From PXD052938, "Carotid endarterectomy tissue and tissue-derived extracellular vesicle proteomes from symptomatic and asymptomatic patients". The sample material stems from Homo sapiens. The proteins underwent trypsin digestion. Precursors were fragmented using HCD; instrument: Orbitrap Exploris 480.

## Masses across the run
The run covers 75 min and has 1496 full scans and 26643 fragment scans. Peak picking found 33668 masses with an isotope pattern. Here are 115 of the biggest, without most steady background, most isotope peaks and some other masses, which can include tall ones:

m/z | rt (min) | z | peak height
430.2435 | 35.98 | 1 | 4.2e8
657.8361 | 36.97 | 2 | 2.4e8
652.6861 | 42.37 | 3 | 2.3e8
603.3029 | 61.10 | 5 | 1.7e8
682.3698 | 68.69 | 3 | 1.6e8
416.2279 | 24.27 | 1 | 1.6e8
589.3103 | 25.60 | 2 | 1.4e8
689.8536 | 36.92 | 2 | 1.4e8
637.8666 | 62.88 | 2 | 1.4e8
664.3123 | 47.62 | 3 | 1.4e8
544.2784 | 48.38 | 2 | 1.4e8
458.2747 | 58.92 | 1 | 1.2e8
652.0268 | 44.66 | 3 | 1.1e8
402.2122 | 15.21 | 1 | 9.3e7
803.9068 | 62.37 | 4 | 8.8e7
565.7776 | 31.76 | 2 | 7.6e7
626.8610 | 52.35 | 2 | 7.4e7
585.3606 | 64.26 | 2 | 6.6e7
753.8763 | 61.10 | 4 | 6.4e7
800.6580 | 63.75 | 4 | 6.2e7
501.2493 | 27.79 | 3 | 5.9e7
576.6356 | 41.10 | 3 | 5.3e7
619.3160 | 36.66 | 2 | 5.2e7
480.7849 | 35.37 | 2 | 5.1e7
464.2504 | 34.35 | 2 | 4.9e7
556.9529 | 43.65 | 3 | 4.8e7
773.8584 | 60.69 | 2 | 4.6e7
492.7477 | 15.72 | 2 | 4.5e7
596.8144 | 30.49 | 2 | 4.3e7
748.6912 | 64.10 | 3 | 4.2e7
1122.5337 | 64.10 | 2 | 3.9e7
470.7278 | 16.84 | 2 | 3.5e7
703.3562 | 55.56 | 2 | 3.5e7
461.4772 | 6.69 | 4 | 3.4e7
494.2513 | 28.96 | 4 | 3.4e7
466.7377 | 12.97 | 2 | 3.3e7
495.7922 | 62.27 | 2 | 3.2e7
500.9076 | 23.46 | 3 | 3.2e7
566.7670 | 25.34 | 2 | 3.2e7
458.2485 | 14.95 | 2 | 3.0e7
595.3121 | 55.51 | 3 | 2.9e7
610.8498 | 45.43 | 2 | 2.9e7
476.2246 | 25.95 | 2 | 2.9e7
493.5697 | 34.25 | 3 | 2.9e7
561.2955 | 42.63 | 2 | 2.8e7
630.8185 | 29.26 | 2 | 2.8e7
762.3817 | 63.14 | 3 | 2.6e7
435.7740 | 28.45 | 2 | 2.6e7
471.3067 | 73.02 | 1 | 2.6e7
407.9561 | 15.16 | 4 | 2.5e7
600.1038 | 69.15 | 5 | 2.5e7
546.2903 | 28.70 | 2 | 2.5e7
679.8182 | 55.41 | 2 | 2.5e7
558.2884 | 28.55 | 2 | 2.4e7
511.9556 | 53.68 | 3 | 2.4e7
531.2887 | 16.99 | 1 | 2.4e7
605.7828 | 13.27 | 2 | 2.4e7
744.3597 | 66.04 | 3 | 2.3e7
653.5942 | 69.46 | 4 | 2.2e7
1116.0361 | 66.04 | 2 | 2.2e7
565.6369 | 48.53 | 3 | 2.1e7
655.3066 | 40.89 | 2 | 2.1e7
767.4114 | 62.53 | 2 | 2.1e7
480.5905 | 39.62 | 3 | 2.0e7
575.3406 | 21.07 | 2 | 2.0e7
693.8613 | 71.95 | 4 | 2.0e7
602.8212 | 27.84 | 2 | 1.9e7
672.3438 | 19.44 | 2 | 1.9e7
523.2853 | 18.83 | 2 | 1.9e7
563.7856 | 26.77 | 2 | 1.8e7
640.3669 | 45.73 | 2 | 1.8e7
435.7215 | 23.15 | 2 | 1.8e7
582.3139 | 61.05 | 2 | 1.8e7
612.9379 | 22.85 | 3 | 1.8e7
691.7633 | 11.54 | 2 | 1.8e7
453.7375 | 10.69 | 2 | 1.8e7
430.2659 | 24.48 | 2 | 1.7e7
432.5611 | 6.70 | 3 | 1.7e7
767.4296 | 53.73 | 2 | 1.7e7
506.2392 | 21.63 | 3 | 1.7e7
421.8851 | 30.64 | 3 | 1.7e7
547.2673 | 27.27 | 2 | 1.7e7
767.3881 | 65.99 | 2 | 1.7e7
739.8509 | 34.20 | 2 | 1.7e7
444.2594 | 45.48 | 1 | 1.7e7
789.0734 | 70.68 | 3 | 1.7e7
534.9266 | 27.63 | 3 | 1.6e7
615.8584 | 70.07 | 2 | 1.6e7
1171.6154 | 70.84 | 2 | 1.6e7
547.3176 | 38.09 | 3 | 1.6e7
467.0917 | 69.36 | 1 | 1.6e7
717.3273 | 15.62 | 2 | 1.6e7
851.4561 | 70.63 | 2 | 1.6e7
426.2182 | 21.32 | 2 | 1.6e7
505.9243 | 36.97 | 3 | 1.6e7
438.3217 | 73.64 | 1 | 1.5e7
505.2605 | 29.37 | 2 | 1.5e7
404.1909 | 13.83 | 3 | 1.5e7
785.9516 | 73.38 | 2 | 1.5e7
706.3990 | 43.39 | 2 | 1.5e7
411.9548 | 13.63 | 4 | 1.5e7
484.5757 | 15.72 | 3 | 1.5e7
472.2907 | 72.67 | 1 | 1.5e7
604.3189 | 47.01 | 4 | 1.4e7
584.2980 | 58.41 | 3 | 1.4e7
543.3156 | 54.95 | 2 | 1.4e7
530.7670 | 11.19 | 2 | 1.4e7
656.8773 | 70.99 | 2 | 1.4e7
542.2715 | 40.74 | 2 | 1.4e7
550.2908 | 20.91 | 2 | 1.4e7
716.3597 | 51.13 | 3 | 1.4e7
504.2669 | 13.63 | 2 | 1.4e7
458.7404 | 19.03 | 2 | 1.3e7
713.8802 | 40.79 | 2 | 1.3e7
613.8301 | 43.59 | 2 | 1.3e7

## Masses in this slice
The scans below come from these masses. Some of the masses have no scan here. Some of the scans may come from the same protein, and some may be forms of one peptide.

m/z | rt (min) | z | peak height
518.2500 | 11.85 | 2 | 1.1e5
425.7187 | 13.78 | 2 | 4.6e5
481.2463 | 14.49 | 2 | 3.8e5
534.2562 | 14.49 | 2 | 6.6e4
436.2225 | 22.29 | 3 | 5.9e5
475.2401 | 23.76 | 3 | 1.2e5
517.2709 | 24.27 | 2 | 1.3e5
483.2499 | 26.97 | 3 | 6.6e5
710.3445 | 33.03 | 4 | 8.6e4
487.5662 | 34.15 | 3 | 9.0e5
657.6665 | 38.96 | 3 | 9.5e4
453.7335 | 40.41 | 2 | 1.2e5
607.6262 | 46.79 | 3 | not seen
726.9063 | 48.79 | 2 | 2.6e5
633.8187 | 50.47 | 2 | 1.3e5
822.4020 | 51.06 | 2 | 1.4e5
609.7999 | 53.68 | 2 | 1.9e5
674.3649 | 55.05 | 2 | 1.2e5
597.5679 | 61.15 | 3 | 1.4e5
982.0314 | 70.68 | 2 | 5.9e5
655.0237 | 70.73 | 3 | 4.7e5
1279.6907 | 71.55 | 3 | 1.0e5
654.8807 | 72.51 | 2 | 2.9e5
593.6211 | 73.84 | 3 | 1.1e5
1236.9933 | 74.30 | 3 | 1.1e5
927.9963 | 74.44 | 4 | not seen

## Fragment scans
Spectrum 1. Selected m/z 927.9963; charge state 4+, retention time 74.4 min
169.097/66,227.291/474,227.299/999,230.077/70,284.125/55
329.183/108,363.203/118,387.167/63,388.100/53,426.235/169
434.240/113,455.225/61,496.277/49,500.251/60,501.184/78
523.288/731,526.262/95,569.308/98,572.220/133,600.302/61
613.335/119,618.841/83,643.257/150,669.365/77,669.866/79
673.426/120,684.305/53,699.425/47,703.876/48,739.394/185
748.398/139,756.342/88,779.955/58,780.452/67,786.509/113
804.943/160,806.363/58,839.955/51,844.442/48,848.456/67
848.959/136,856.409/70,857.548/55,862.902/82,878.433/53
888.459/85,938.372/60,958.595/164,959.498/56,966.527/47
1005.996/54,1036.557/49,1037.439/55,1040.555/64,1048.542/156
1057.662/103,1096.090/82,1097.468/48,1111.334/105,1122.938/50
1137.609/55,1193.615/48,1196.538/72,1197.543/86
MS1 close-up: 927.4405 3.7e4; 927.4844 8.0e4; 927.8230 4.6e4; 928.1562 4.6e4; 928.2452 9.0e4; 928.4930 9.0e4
Matched peaks: internal DPA at 284.13, y4+ at 329.18, internal APPP at 363.20, y5+ at 426.24, internal PPPAA at 434.24, internal PASAQ at 455.23, internal PEGVL at 496.28, y6+ at 523.29, internal PASAQA at 526.26, b11++ at 569.31, b12++ at 618.84, b13++ at 669.37, b13++ iso1 at 669.87, b14-H2O++ at 703.88, b15-H2O++ at 739.39, b15++ at 748.40, b16++ at 804.94, b17++ at 848.46, b17++ iso1 at 848.96, y12+ at 1048.54, b22++ at 1096.09, b11+ at 1137.61
Peptide: YRLPPGVDPAAVTSALSPEGVLSIQAAPASAQAPPPAAA (0.90)

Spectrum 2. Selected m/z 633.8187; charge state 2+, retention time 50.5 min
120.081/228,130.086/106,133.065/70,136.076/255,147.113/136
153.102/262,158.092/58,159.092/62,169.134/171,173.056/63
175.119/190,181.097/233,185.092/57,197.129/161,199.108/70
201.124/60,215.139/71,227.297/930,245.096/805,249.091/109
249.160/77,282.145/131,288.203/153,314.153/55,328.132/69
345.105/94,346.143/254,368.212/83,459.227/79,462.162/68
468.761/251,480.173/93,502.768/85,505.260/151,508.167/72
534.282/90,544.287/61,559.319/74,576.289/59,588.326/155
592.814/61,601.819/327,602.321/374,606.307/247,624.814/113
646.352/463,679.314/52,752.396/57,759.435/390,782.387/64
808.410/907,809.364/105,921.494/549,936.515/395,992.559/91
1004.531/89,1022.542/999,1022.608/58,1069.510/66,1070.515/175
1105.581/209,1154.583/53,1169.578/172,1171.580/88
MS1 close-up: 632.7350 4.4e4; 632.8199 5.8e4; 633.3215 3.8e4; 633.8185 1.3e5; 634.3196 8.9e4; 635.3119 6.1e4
Matched peaks: Y immonium at 136.08, y1-NH3+ at 158.09, W immonium at 159.09, y1+ at 175.12, b2-CH4SO+ at 181.10, internal TL-H2O at 197.13, internal TL at 215.14, b2+ at 245.10, internal M(+15.99)T at 249.09, b3-CH4SO+ at 282.15, y2+ at 288.20, b3-H2O+ at 328.13, b3+ at 346.14, b4+ at 459.23, y8-H2O++ at 502.77, y9-H2O++ at 576.29, y4+ at 588.33, precursor-CH4SO++ at 601.82, precursor-CH4SO++ iso1 at 602.32, precursor-H2O++ at 624.81, b6+ at 679.31, y6+ at 808.41, y7+ at 921.49, y8-H2O+ at 1004.53, y8+ at 1022.54, y9-CH4SO+ at 1105.58, y9+ at 1169.58
Peptide: PM(+15.99)TLGYWNIR (0.99)

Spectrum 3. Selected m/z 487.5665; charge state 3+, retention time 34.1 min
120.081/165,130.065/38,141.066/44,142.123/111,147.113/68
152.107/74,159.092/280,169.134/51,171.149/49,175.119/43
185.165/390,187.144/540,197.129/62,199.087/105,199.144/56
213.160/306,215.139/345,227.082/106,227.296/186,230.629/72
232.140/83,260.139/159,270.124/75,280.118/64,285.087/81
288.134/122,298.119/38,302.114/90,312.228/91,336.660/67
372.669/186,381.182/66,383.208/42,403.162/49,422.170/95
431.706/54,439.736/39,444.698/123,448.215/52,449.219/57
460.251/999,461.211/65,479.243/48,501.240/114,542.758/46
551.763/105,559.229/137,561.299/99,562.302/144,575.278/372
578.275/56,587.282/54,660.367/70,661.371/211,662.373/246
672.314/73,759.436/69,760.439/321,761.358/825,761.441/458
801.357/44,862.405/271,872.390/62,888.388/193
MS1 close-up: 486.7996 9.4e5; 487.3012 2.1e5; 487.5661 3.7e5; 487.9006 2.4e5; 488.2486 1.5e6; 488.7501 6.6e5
Matched peaks: y1+ at 175.12, y4++ at 230.63, b6++ at 336.66, y4+ at 460.25, b6+ at 672.31, b7+ at 801.36, b8+ at 872.39
Peptide: ALDEDKEAEGDLR (0.90)
Probable second peptide in the scan: VIVVITDGR, charge 2, m/z 486.30; its peaks: b2+ at 213.16, y2+ at 232.14, b3+ at 312.23, y4+ at 448.22, y5+ at 561.30, y6+ at 660.37, y7+ at 759.44

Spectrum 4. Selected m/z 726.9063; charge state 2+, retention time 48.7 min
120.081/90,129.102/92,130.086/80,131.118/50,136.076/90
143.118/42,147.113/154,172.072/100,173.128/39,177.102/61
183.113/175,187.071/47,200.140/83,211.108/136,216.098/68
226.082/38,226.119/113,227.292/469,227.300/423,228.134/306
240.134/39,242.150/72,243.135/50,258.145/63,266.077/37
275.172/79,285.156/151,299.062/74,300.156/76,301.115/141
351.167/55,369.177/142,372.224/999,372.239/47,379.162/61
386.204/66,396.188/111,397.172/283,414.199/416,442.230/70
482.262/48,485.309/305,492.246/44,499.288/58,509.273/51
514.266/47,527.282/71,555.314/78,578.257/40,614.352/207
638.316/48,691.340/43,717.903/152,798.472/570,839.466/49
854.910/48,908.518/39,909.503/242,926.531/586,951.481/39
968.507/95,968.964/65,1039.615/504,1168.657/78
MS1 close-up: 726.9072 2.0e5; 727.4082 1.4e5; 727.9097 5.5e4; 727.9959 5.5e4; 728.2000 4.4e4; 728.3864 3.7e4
Matched peaks: y1-H2O+ at 129.10, y1-NH3+ at 130.09, y1+ at 147.11, internal NG at 172.07, internal GE at 187.07, a2+ at 200.14, b2-NH3+ at 211.11, internal PQ at 226.12, b2+ at 228.13, internal IQ at 242.15, internal EI at 243.14, y2-NH3+ at 258.15, y2+ at 275.17, b3+ at 285.16, internal GEI at 300.16, internal NGE at 301.12, y3+ at 372.22, a4+ at 386.20, b4-H2O+ at 396.19, b4-NH3+ at 397.17, b4+ at 414.20, internal EIQA at 442.23, y4+ at 485.31, a5+ at 499.29, b5-H2O+ at 509.27, b5+ at 527.28, y5+ at 614.35, b6-NH3+ at 638.32, precursor-H2O++ at 717.90, y7+ at 798.47, b8+ at 839.47, y8-H2O+ at 908.52, y8-NH3+ at 909.50, y8+ at 926.53, b9-NH3+ at 951.48, b9+ at 968.51, y9+ at 1039.62, y10+ at 1168.66
Peptide: LNGEIQALELPQK (0.99)

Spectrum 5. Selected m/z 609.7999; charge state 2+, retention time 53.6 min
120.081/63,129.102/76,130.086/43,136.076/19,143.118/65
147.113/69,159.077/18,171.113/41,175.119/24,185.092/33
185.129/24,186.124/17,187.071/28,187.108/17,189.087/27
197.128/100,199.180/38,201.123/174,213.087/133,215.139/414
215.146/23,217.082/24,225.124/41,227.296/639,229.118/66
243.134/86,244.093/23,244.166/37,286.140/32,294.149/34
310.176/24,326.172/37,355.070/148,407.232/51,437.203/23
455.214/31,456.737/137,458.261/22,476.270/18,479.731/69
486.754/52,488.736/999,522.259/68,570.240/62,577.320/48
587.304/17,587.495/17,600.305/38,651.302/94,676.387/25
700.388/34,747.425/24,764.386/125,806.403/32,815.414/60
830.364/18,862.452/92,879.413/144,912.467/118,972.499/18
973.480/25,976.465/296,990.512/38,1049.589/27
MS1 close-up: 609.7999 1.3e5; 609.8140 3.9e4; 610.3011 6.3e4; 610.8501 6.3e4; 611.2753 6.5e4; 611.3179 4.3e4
Matched peaks: y1-H2O+ at 129.10, y1-NH3+ at 130.09, y1+ at 147.11, internal PD-CO at 185.09, internal DL-CO at 201.12, internal PD at 213.09, a2+ at 215.14, b2-H2O+ at 225.12, internal DL at 229.12, b2+ at 243.13, y2+ at 294.15, internal LPD at 326.17, y3+ at 407.23, b4-H2O+ at 437.20, b4+ at 455.21, y8-CH4SO++ at 456.74, y4-CH4SO+ at 458.26, y8-H2O++ at 479.73, y8++ at 488.74, y4+ at 522.26, internal PDLED at 570.24, y5-CH4SO+ at 587.30, y5+ at 651.30, y6-CH4SO+ at 700.39, y6+ at 764.39, y7-CH4SO+ at 815.41, y7+ at 879.41, y8-CH4SO+ at 912.47, y8+ at 976.47
Peptide: ELPDLEDLM(+15.99)K (0.99)

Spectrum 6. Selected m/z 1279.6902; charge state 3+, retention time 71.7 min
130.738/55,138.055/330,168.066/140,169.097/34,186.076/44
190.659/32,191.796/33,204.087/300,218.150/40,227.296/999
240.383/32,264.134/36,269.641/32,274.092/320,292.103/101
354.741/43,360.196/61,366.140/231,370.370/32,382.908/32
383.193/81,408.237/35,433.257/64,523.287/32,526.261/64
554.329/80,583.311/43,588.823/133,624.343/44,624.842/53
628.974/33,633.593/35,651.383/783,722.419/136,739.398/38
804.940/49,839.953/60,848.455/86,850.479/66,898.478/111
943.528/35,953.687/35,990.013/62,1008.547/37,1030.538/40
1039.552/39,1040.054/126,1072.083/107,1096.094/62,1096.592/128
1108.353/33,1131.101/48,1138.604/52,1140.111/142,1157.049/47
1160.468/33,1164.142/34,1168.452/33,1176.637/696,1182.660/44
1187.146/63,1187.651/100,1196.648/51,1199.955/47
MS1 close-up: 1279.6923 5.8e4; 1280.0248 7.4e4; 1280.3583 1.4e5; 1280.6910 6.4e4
Against scan 1, this peptide measures about 128.09 Da heavier. The peaks in common include scan 1's b16++, b17++ and b22++. Shifted by that mass: scan 1's y5+ to 554.33 (y6+ here), y6+ to 651.38 (y7+ here), y12+ to 1176.64 (y13+ here).
Matched peaks: internal PA at 169.10, y2+ at 218.15, internal VDPA at 383.19, b3+ at 433.26, internal PASAQA at 526.26, y6+ at 554.33, internal PEGVLS at 583.31, y13++ at 588.82, y14++ at 624.34, y14++ iso1 at 624.84, y7+ at 651.38, y8+ at 722.42, b15-H2O++ at 739.40, b16++ at 804.94, b17++ at 848.46, y9+ at 850.48, b8+ at 898.48, b20++ at 990.01, y11+ at 1008.55, b21-H2O++ at 1030.54, b21++ at 1039.55, b22++ at 1096.09, b22++ iso1 at 1096.59, b23-NH3++ at 1131.10, y13+ at 1176.64, b24-H2O++ at 1187.15, b24-H2O++ iso1 at 1187.65
Peptide: YRLPPGVDPAAVTSALSPEGVLSIQAAPASAQAPPPAAAK (0.90)

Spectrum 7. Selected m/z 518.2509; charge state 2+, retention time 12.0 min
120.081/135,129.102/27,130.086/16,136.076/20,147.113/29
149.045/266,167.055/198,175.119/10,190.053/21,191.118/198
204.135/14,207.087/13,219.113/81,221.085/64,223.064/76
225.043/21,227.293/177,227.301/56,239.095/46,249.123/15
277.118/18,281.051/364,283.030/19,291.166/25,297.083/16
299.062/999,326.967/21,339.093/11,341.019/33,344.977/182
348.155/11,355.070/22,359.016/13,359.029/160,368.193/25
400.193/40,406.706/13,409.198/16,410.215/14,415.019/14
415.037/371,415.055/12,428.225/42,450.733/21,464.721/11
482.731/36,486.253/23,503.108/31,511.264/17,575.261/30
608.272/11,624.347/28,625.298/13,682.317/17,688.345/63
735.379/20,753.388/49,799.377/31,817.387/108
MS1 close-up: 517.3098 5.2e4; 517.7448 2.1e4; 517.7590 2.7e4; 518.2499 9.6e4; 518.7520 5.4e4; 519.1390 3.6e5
Matched peaks: F immonium at 120.08, y1-H2O+ at 129.10, y1-NH3+ at 130.09, y1+ at 147.11, a2+ at 191.12, y2+ at 204.14, b2+ at 219.11, y3+ at 291.17, b3+ at 348.16, y7-H2O++ at 400.19, y7++ at 409.20, y4-H2O+ at 410.22, y4+ at 428.23, y8-CH4SO++ at 450.73, y8++ at 482.73, precursor-CH4SO++ at 486.25, y5-CH4SO+ at 511.26, y5+ at 575.26, b5+ at 608.27, y6-CH4SO+ at 624.35, y6+ at 688.35, y7-CH4SO+ at 753.39, y7-H2O+ at 799.38, y7+ at 817.39
Peptide: AFELM(+15.99)HSGK (0.99)

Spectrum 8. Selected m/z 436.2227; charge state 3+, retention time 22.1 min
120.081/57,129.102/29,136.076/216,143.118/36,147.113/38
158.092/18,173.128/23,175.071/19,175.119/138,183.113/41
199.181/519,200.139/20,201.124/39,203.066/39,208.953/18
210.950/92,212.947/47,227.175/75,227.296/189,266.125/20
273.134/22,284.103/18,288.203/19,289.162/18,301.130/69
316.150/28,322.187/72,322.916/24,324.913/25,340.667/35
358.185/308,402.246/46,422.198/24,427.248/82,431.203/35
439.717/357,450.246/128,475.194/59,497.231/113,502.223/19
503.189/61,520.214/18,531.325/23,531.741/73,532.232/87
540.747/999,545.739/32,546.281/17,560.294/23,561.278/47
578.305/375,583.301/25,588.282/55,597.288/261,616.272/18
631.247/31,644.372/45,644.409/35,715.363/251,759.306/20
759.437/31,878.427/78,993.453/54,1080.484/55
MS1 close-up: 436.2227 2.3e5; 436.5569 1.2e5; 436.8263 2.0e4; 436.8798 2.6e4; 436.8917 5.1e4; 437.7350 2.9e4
Matched peaks: F immonium at 120.08, Y immonium at 136.08, y1-NH3+ at 158.09, internal IS-CO at 173.13, internal SD-CO at 175.07, y1+ at 175.12, internal IS-H2O at 183.11, a2+ at 199.18, internal IS at 201.12, internal SD at 203.07, b2+ at 227.18, internal HQ at 266.13, internal YH-CO at 273.13, internal YH at 301.13, internal ISD at 316.15, y2+ at 322.19, y5++ at 358.19, y6-NH3++ at 431.20, y6++ at 439.72, y3+ at 450.25, y7++ at 497.23, internal SDYH at 503.19, y8-H2O++ at 531.74, y8-NH3++ at 532.23, y8++ at 540.75, y4-H2O+ at 560.29, y4-NH3+ at 561.28, y4+ at 578.31, y9-H2O++ at 588.28, y9++ at 597.29, y5+ at 715.36, y6+ at 878.43, y7+ at 993.45, y8+ at 1080.48
Peptide: IISDYHQQFR (0.99)

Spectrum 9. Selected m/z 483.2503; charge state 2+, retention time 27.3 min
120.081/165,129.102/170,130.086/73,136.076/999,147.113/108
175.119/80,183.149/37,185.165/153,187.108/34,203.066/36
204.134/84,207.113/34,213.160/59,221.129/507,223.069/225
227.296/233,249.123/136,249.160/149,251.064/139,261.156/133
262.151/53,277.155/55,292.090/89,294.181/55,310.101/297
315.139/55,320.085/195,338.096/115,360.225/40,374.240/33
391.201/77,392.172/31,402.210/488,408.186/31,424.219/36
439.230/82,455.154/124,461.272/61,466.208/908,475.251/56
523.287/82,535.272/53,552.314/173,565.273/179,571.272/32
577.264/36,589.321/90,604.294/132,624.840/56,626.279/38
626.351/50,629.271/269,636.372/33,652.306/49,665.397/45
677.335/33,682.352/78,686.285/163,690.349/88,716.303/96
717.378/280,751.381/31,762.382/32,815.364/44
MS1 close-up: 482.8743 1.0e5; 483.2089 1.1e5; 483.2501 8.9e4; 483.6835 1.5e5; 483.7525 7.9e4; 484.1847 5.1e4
Matched peaks: F immonium at 120.08, y1-H2O+ at 129.10, y1-NH3+ at 130.09, y1+ at 147.11, a2+ at 221.13, b2+ at 249.12, y2+ at 261.16, y3+ at 360.23, y4+ at 475.25, y5+ at 604.29, y6+ at 717.38
Peptide: TFIEDVNK (0.99)
Probable second peptide in the scan: RQNGDDPLLTYR, charge 3, m/z 483.25; its peaks: y1+ at 175.12, y3+ at 439.23, y4+ at 552.31, y5+ at 665.40, b6+ at 686.29

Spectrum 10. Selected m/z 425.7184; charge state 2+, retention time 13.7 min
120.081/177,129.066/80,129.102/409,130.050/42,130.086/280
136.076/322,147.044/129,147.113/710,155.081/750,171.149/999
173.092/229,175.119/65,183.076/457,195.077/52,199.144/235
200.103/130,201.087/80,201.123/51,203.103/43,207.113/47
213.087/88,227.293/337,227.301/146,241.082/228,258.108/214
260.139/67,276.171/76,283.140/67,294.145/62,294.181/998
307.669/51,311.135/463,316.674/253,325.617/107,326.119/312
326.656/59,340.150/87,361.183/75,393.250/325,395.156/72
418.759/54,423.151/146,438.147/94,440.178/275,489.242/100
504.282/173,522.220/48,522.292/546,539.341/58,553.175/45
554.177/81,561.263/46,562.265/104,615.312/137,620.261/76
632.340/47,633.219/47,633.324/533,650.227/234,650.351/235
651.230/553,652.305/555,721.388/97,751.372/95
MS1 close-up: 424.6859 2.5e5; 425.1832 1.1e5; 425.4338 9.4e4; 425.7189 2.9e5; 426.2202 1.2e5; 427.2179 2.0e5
Matched peaks: F immonium at 120.08, y1-H2O+ at 129.10, y1-NH3+ at 130.09, y1+ at 147.11, a2+ at 173.09, b2-H2O+ at 183.08, internal AQ at 200.10, b2+ at 201.09, internal QE at 258.11, y2-H2O+ at 276.17, y2+ at 294.18, b3-H2O+ at 311.14, y5-H2O++ at 316.67, y3+ at 393.25, b4-H2O+ at 440.18, y4-H2O+ at 504.28, y4+ at 522.29, y5-H2O+ at 632.34, y5-NH3+ at 633.32, y5+ at 650.35, y6+ at 721.39
Peptide: EAQEVFK (0.99)

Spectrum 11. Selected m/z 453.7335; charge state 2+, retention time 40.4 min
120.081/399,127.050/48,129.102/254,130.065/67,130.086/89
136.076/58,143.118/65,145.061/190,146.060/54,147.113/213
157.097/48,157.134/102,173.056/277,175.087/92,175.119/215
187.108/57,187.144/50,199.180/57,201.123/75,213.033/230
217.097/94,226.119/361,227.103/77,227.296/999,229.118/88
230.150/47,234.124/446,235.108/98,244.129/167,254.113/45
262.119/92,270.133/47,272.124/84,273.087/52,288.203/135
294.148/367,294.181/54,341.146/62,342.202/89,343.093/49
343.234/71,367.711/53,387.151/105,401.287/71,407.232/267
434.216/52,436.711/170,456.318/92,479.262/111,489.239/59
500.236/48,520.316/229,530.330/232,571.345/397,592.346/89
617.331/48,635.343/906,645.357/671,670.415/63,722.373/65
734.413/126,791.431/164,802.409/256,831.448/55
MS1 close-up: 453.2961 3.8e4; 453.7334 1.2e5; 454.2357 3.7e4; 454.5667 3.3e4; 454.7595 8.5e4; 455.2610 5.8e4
Matched peaks: y1-H2O+ at 129.10, y1-NH3+ at 130.09, a2+ at 145.06, y1+ at 147.11, b2+ at 173.06, y2-CH4SO+ at 230.15, a3+ at 244.13, b3-H2O+ at 254.11, b3+ at 272.12, y2+ at 294.15, internal DLL at 342.20, y3-CH4SO+ at 343.23, y6++ at 367.71, b4+ at 387.15, y3+ at 407.23, y4-CH4SO+ at 456.32, internal DLLM(+15.99) at 489.24, b5+ at 500.24, y4+ at 520.32, y5-CH4SO+ at 571.35, y5-H2O+ at 617.33, y5+ at 635.34, y6-CH4SO+ at 670.42, y6+ at 734.41, y7+ at 791.43
Peptide: N(+0.98)GVDLLM(+15.99)K (0.99)

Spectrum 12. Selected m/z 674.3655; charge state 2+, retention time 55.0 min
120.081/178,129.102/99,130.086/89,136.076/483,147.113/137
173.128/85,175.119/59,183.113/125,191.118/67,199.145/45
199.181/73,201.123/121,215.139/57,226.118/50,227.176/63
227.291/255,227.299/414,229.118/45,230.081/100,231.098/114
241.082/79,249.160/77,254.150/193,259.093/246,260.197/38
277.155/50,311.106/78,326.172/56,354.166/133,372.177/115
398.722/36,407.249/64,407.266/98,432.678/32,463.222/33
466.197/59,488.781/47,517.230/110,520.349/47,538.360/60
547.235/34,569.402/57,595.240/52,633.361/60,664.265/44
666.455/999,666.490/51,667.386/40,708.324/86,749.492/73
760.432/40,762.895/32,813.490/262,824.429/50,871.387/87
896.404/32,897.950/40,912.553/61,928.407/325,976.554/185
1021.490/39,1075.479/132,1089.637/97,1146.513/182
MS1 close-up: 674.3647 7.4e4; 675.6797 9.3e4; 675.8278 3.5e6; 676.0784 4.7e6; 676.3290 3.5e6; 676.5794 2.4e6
Matched peaks: y1-H2O+ at 129.10, y1-NH3+ at 130.09, Y immonium at 136.08, y1+ at 147.11, a2+ at 231.10, b2-H2O+ at 241.08, internal LY-CO at 249.16, b2+ at 259.09, y2+ at 260.20, internal LY at 277.16, internal YM(+15.99) at 311.11, b3-H2O+ at 354.17, b3+ at 372.18, y7++ at 407.25, internal PPLV at 407.27, y8++ at 488.78, b4-H2O+ at 517.23, internal PPLVI at 520.35, y5+ at 569.40, b5-H2O+ at 664.27, y6+ at 666.46, y7-CH4SO+ at 749.49, y7+ at 813.49, y8-CH4SO+ at 912.55, y8+ at 976.55, y9+ at 1089.64
Peptide: EELYM(+15.99)PPLVIK (0.99)

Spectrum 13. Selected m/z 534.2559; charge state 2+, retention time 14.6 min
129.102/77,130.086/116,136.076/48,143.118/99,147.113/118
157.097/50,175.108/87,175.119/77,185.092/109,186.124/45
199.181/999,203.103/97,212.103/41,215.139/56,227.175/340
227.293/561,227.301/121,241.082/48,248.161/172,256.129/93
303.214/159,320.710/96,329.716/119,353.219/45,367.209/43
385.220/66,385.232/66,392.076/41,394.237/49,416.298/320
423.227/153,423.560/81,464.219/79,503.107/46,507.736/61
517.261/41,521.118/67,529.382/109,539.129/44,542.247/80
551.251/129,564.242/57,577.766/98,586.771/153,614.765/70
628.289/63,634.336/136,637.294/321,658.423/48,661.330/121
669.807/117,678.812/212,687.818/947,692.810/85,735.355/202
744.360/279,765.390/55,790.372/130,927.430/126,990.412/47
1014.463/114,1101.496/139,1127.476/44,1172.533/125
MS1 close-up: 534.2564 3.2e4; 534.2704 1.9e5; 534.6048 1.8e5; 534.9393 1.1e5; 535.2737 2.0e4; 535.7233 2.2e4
Matched peaks: y1-H2O+ at 129.10, y1-NH3+ at 130.09, y1+ at 147.11, y2+ at 303.21, y5-H2O++ at 320.71, y5++ at 329.72, y6-H2O++ at 385.23, b3-H2O+ at 392.08, y6++ at 394.24, y3+ at 416.30, b4-H2O+ at 521.12, y4+ at 529.38, b4+ at 539.13, y5+ at 658.42
Peptide: EC(+47.98)EEIIRK (0.90)

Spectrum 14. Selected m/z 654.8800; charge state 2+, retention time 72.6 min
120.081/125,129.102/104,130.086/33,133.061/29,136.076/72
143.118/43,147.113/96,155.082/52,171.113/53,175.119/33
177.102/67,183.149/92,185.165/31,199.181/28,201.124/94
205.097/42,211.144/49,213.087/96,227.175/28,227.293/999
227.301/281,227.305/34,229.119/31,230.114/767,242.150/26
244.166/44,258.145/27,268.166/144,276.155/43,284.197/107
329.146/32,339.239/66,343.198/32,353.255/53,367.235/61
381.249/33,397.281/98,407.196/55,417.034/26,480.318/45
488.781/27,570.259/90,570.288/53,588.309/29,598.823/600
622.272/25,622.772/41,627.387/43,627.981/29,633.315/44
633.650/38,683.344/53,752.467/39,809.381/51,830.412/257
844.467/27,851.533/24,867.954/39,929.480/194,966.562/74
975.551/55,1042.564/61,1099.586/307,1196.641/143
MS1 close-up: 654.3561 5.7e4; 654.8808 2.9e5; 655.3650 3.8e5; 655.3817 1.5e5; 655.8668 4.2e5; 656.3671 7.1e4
Matched peaks: y1+ at 133.06, a2+ at 143.12, b2+ at 171.11, y2-NH3+ at 213.09, y2+ at 230.11, b3+ at 284.20, internal NVD at 329.15, y3+ at 343.20, b4+ at 397.28, b7+ at 752.47, b8+ at 851.53, b9+ at 966.56
Peptide: VALILQNVDLPN (0.99)
Probable second peptide in the scan: LPGLVFLYMEK, charge 2, m/z 655.36; its peaks: y1+ at 147.11, b2+ at 211.14, b3+ at 268.17, y2+ at 276.16, b4+ at 381.25, y3+ at 407.20, b5+ at 480.32, y4+ at 570.26, b6+ at 627.39, y5+ at 683.34, y6+ at 830.41, y7+ at 929.48, y8+ at 1042.56, y9+ at 1099.59, y10+ at 1196.64

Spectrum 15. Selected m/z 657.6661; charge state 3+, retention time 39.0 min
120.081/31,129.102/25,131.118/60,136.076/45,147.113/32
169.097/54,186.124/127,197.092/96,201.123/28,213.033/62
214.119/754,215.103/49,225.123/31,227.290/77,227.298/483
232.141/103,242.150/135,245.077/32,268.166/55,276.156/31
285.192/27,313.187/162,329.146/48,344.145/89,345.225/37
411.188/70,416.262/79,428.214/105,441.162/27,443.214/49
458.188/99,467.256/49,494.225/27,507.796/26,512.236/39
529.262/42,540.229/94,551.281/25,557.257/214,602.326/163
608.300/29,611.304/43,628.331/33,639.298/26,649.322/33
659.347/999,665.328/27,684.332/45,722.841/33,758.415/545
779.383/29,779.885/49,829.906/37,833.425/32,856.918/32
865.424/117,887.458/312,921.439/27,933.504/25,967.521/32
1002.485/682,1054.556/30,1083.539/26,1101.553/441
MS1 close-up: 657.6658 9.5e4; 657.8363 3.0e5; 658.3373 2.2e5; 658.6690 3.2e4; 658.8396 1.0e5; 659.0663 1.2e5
Matched peaks: y1-H2O+ at 129.10, y1+ at 147.11, b2-NH3+ at 225.12, b2+ at 242.15, y2+ at 276.16, a3+ at 285.19, b3+ at 313.19, y5-H2O+ at 529.26, y12++ at 665.33, y6+ at 684.33, y13++ at 722.84, y14++ at 779.38, y14++ iso1 at 779.89, y15++ at 829.91, y16-CH4SO++ at 833.43, y16-NH3++ at 856.92, y16++ at 865.42, y9+ at 967.52, y10+ at 1054.56
Peptide: LQATLDM(+15.99)QSGIIHAAEEK (0.90)
Probable second peptide in the scan: VNVDEVGGEALGR, charge 2, m/z 657.84; its peaks: b2+ at 214.12, y2+ at 232.14, y3+ at 345.23, y4+ at 416.26, b4+ at 428.21, b5+ at 557.26, y6+ at 602.33, y7+ at 659.35, y8+ at 758.42, y9+ at 887.46, y10+ at 1002.49, b11+ at 1083.54, y11+ at 1101.55

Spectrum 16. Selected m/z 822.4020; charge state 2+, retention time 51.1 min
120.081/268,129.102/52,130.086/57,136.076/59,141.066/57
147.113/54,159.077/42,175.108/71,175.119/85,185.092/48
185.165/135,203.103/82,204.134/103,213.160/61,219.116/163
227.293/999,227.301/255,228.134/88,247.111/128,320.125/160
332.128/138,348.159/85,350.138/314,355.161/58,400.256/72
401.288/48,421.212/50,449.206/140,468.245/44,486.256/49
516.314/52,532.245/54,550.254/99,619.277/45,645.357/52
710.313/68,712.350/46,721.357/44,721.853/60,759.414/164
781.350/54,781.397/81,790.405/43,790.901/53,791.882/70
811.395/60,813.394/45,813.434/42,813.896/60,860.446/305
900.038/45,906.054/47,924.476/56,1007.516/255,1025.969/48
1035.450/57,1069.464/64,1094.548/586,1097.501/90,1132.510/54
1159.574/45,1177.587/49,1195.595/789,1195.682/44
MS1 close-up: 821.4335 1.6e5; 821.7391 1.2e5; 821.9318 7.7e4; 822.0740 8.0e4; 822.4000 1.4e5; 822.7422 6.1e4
Matched peaks: F immonium at 120.08, a2+ at 175.11, y1+ at 175.12, b2-H2O+ at 185.09, b2+ at 203.10, internal M(+15.99)V-CO at 219.12, internal M(+15.99)V at 247.11, b3-H2O+ at 332.13, internal TM(+15.99)V at 348.16, b3+ at 350.14, y3+ at 401.29, a4+ at 421.21, b4+ at 449.21, b5-CH4SO+ at 486.26, y4+ at 516.31, b5-H2O+ at 532.25, b5+ at 550.25, b6-H2O+ at 619.28, y5+ at 645.36, y12-H2O++ at 712.35, y12++ at 721.36, y12++ iso1 at 721.85, precursor-CH4SO++ at 790.41, precursor-CH4SO++ iso1 at 790.90, precursor-H2O++ at 813.39, precursor-NH3++ at 813.90, y7+ at 860.45, y8+ at 1007.52, y9+ at 1094.55, y10-H2O+ at 1177.59, y10+ at 1195.60
Peptide: TTM(+15.99)VTSFTNEDLLR (0.99)

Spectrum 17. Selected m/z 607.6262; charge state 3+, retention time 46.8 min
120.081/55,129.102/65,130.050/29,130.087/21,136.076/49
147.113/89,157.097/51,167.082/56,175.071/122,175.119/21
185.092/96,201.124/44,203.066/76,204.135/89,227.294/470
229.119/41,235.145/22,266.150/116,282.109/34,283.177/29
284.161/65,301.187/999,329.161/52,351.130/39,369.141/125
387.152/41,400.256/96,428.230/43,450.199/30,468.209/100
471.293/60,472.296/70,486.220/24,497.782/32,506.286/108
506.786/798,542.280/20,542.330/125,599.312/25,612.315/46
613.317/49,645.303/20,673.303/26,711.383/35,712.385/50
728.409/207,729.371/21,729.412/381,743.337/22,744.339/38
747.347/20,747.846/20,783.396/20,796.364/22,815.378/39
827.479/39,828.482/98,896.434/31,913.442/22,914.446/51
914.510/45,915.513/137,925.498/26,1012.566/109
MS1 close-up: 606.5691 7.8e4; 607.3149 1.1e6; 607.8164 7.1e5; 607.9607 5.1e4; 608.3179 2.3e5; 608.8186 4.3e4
Matched peaks: F immonium at 120.08, Y immonium at 136.08, y1+ at 175.12, a2+ at 201.12, b2+ at 229.12, y11++ at 645.30, b12++ at 673.30, y13++ at 747.35, y13++ iso1 at 747.85, y7+ at 783.40
Peptide: IDVGFVYDEP(+15.99)GHAVMR (0.35)

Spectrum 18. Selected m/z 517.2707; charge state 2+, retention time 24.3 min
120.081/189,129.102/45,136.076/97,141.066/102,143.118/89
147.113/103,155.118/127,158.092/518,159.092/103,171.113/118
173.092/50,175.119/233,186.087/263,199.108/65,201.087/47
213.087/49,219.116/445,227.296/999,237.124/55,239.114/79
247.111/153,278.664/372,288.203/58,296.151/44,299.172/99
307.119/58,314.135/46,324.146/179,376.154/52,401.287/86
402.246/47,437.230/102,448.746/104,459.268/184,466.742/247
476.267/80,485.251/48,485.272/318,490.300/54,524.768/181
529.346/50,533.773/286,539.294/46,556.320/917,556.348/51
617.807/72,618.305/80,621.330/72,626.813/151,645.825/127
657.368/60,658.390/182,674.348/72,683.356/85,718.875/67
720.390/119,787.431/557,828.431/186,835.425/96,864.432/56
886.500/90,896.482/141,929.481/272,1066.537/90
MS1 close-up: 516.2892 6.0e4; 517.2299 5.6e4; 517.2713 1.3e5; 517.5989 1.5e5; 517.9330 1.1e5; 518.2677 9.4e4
Matched peaks: y1-NH3+ at 158.09, y1+ at 175.12, a2+ at 219.12, b2+ at 247.11, y2+ at 288.20, b3+ at 376.15, y3+ at 401.29, precursor-CH4SO++ at 485.27, y4+ at 529.35, y5+ at 658.39, y6+ at 787.43, y7+ at 886.50
Peptide: M(+15.99)VEEQLIR (0.99)
Probable second peptide in the scan: NALWHTGNTPGQVR, charge 3, m/z 517.60; its peaks: b2+ at 186.09, b3+ at 299.17, y3+ at 402.25, y4+ at 459.27, b4+ at 485.25, y5+ at 556.32, y6+ at 657.37, y8+ at 828.43, y9+ at 929.48, y10+ at 1066.54

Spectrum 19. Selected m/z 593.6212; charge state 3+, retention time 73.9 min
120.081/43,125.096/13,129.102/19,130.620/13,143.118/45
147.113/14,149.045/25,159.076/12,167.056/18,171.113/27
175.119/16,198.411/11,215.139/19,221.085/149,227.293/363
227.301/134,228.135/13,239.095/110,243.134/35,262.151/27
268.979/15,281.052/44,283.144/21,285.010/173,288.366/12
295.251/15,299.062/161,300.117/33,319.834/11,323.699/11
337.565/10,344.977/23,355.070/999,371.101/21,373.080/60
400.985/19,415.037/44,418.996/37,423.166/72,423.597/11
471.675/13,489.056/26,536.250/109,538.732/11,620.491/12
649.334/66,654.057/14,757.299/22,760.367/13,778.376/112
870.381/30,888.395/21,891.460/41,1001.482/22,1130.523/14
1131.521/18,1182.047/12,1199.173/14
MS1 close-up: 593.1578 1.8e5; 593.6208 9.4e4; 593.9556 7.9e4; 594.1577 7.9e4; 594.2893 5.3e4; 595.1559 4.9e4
Matched peaks: a2+ at 143.12, y1-NH3+ at 159.08, b2+ at 171.11, b3+ at 228.14, y3+ at 423.17, y4+ at 536.25, y5+ at 649.33, b8-H2O+ at 757.30, y6-H2O+ at 760.37, y6+ at 778.38, b9-H2O+ at 870.38, b9+ at 888.40, y7+ at 891.46, b10+ at 1001.48, b11+ at 1130.52, b11+ iso1 at 1131.52
Peptide: GLGTDEDSLIEIIC(+57.02)SR(+0.98) (0.25)

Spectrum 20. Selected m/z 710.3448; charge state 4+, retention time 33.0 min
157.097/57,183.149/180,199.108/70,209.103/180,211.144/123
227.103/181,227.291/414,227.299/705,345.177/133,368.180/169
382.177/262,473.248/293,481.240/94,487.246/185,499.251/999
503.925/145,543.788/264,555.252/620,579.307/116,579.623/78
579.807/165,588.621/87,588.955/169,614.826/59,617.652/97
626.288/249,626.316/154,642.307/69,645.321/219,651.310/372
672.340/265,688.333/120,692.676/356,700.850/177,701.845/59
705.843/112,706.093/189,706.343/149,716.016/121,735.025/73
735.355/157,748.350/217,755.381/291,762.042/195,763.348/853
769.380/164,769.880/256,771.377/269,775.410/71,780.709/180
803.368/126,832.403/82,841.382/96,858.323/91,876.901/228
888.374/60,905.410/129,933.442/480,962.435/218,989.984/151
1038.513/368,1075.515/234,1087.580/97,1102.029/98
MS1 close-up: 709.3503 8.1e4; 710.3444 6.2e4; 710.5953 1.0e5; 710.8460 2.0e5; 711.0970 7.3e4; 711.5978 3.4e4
Matched peaks: internal PI-CO at 183.15, internal PE-CO at 199.11, internal AH at 209.10, internal PI at 211.14, internal PE at 227.10, y4+ at 345.18, b7++ at 382.18, y6-H2O+ at 481.24, b9++ at 487.25, y6+ at 499.25, b10++ at 543.79, b5+ at 555.25, b11++ at 579.31, b11++ iso1 at 579.81, b17+++ at 588.62, b17+++ iso1 at 588.96, b12++ at 614.83, b6+ at 626.29, b18+++ at 626.32, y14-H2O++ at 642.31, b19+++ at 645.32, y14++ at 651.31, b13++ at 672.34, y22+++ at 692.68, b14++ at 700.85, precursor-H2O++++ at 705.84, precursor-NH3++++ at 706.09, precursor-NH3++++ iso1 at 706.34, b21+++ at 716.02, b22+++ at 735.03, a7+ at 735.36, y16++ at 748.35, y24+++ at 762.04, b7+ at 763.35, b15++ at 769.38, b15++ iso1 at 769.88, b23+++ at 780.71, y18++ at 841.38, y19++ at 876.90, y10+ at 905.41, y20++ at 933.44, y11+ at 962.44, y21++ at 989.98, y22++ at 1038.51, y12+ at 1075.52, b22++ at 1102.03
Peptide: REGPDAHPILAADGHPELGPDGHPGPGTA (0.99)

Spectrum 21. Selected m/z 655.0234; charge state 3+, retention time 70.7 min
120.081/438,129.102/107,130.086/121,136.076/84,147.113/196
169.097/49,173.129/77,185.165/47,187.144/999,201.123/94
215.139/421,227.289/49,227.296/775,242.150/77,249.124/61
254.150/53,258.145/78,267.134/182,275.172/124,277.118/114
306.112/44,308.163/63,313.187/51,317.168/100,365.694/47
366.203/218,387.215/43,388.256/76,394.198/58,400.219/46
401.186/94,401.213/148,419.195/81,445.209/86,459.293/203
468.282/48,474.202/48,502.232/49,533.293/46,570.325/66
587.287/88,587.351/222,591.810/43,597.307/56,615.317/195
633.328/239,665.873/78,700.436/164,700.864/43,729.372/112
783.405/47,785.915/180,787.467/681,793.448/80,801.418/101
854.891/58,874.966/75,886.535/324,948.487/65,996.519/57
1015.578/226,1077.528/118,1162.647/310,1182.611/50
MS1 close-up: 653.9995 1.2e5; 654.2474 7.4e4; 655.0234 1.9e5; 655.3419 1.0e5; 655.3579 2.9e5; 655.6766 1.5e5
Matched peaks: F immonium at 120.08, y1-H2O+ at 129.10, y1-NH3+ at 130.09, y1+ at 147.11, internal PA at 169.10, internal SL-CO at 173.13, a2+ at 187.14, internal SL at 201.12, b2+ at 215.14, internal LQ at 242.15, internal FE-CO at 249.12, y2-NH3+ at 258.15, y2+ at 275.17, internal FE at 277.12, internal GTM(+15.99) at 306.11, internal LQA at 313.19, y3+ at 388.26, internal SLQA at 400.22, internal LGTM(+15.99) at 419.20, internal PAFE at 445.21, y4+ at 459.29, b5-H2O+ at 468.28, y5-NH3+ at 570.33, y5+ at 587.35, b6-H2O+ at 615.32, b6+ at 633.33, y12++ at 665.87, y6+ at 700.44, b8-H2O+ at 783.41, y7+ at 787.47, b8+ at 801.42, y16++ at 874.97, y8+ at 886.54, b9+ at 948.49, y9+ at 1015.58, b10+ at 1077.53, y10+ at 1162.65
Peptide: TILGTM(+15.99)PAFEVSLQALQK (0.99)

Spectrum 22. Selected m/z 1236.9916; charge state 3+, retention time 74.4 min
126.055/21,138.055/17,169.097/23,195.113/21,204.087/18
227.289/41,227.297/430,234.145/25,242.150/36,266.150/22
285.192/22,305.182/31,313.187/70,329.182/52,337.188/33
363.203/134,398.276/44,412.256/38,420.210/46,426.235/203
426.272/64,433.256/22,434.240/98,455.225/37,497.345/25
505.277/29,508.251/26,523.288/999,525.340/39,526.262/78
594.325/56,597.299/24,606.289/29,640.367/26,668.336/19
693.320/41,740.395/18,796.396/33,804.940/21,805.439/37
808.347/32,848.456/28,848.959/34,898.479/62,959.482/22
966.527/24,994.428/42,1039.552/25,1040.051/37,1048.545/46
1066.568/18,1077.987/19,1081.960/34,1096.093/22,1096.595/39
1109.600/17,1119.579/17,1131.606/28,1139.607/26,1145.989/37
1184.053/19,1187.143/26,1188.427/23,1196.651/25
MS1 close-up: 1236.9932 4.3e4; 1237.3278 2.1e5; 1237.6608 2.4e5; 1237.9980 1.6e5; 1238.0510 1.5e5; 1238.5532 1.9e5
Same neutral mass as scan 1, at another charge and at about the same time. The peaks in common include scan 1's b16++, b17++, b22++, y4+, y5+, y6+ and y12+.
Matched peaks: internal PA at 169.10, internal PP at 195.11, internal IQ at 242.15, internal APP at 266.15, b5-H2O++ at 305.18, internal IQA at 313.19, y4+ at 329.18, internal PPAA at 337.19, internal APPP at 363.20, y5+ at 426.24, b3+ at 433.26, internal PPPAA at 434.24, internal PASAQ at 455.23, y6+ at 523.29, internal PASAQA at 526.26, y7+ at 594.33, b16++ at 804.94, b16++ iso1 at 805.44, b17++ at 848.46, b17++ iso1 at 848.96, b8+ at 898.48, b21++ at 1039.55, b21++ iso1 at 1040.05, y12+ at 1048.55, b10+ at 1066.57, b22++ at 1096.09, b22++ iso1 at 1096.60, y13+ at 1119.58, b23++ at 1139.61, b24-H2O++ at 1187.14
Peptide: YRLPPGVDPAAVTSALSPEGVLSIQAAPASAQAPPPAAA (0.90)

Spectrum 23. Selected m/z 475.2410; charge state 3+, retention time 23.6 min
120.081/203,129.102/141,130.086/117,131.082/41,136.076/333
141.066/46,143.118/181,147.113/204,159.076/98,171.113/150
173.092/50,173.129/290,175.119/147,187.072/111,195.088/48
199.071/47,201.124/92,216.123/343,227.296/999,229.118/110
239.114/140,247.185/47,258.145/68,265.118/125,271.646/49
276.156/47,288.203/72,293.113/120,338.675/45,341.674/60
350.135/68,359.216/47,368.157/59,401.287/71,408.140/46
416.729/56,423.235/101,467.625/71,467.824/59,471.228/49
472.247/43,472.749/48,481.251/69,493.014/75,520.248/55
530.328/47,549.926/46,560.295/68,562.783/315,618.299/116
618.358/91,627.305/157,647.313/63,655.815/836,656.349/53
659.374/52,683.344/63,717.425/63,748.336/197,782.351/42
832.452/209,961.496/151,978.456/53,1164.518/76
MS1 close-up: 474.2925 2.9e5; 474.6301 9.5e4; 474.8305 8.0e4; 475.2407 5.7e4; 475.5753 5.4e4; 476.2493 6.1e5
Matched peaks: y1-H2O+ at 129.10, y1-NH3+ at 130.09, Y immonium at 136.08, a2+ at 143.12, y1+ at 147.11, internal GE-CO at 159.08, b2+ at 171.11, internal GE at 187.07, internal VE-CO at 201.12, internal VE at 229.12, y2-H2O+ at 258.15, internal EY-CO at 265.12, y2+ at 276.16, internal EY at 293.11, internal GEY at 350.14, y6++ at 359.22, internal YED at 408.14, y7++ at 416.73, y8-H2O++ at 472.25, y8-H2O++ iso1 at 472.75, y8++ at 481.25, y9++ at 562.78, y10-H2O++ at 618.30, y5+ at 618.36, y10++ at 627.31, y11++ at 655.82, y6+ at 717.43, y7+ at 832.45, y8+ at 961.50
Peptide: LGEYEDVSRVEK (0.99)

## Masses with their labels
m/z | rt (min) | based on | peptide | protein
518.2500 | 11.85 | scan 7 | AFELM(+15.99)HSGK | ADH5
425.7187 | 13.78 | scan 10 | EAQEVFK | APOB
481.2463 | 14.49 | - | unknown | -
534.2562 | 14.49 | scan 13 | EC(+47.98)EEIIRK | FGB
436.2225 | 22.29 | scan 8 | IISDYHQQFR | APOB
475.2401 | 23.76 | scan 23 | LGEYEDVSRVEK | TBCB
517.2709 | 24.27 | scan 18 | M(+15.99)VEEQLIR | CSPG4
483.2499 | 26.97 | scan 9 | TFIEDVNK | APOB
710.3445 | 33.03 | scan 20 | REGPDAHPILAADGHPELGPDGHPGPGTA | ITGA7
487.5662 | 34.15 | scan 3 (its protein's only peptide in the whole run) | ALDEDKEAEGDLR | SPATA31E1 (rests on one peptide)
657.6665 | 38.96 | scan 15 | LQATLDM(+15.99)QSGIIHAAEEK | PSMD11
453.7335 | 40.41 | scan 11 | N(+0.98)GVDLLM(+15.99)K | ARPC5 (or a close relative)
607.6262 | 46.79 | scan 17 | IDVGFVYDEP(+15.99)GHAVMR (only a guess) | MYOF, if the peptide is right
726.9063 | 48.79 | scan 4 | LNGEIQALELPQK | APOB
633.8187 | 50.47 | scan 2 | PM(+15.99)TLGYWNIR | GSTM2
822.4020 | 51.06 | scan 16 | TTM(+15.99)VTSFTNEDLLR | CSPG4
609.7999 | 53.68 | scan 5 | ELPDLEDLM(+15.99)K | GLOD4
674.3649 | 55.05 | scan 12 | EELYM(+15.99)PPLVIK | MYOF
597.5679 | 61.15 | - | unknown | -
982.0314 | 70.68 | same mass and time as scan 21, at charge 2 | TILGTM(+15.99)PAFEVSLQALQK | APOB
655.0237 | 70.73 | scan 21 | TILGTM(+15.99)PAFEVSLQALQK | APOB
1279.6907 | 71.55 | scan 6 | YRLPPGVDPAAVTSALSPEGVLSIQAAPASAQAPPPAAAK | HSPB6
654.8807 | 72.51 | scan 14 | VALILQNVDLPN | GBE1
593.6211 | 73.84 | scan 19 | GLGTDEDSLIEIIC(+57.02)SR(+0.98) (only a guess) | ANXA2 (or a close relative), if the peptide is right
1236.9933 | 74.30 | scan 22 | YRLPPGVDPAAVTSALSPEGVLSIQAAPASAQAPPPAAA | HSPB6
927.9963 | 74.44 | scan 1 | YRLPPGVDPAAVTSALSPEGVLSIQAAPASAQAPPPAAA | HSPB6

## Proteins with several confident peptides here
- Scans 1, 6 and 22: 2 peptides of Heat shock protein beta-6 (HSPB6, O14558). These scans cover residues 121-160 of its 160 residues.
- Scans 4, 8, 9, 10 and 21: 5 peptides of Apolipoprotein B-100 (APOB, P04114). These scans cover residues 2411-2418, 2450-2462, 2592-2609, 4279-4285 and 4487-4496 of its 4563 residues.
- Scans 16 and 18: 2 peptides of Chondroitin sulfate proteoglycan 4 (CSPG4, Q6UVK1). These scans cover residues 954-967 and 1424-1431 of its 2322 residues.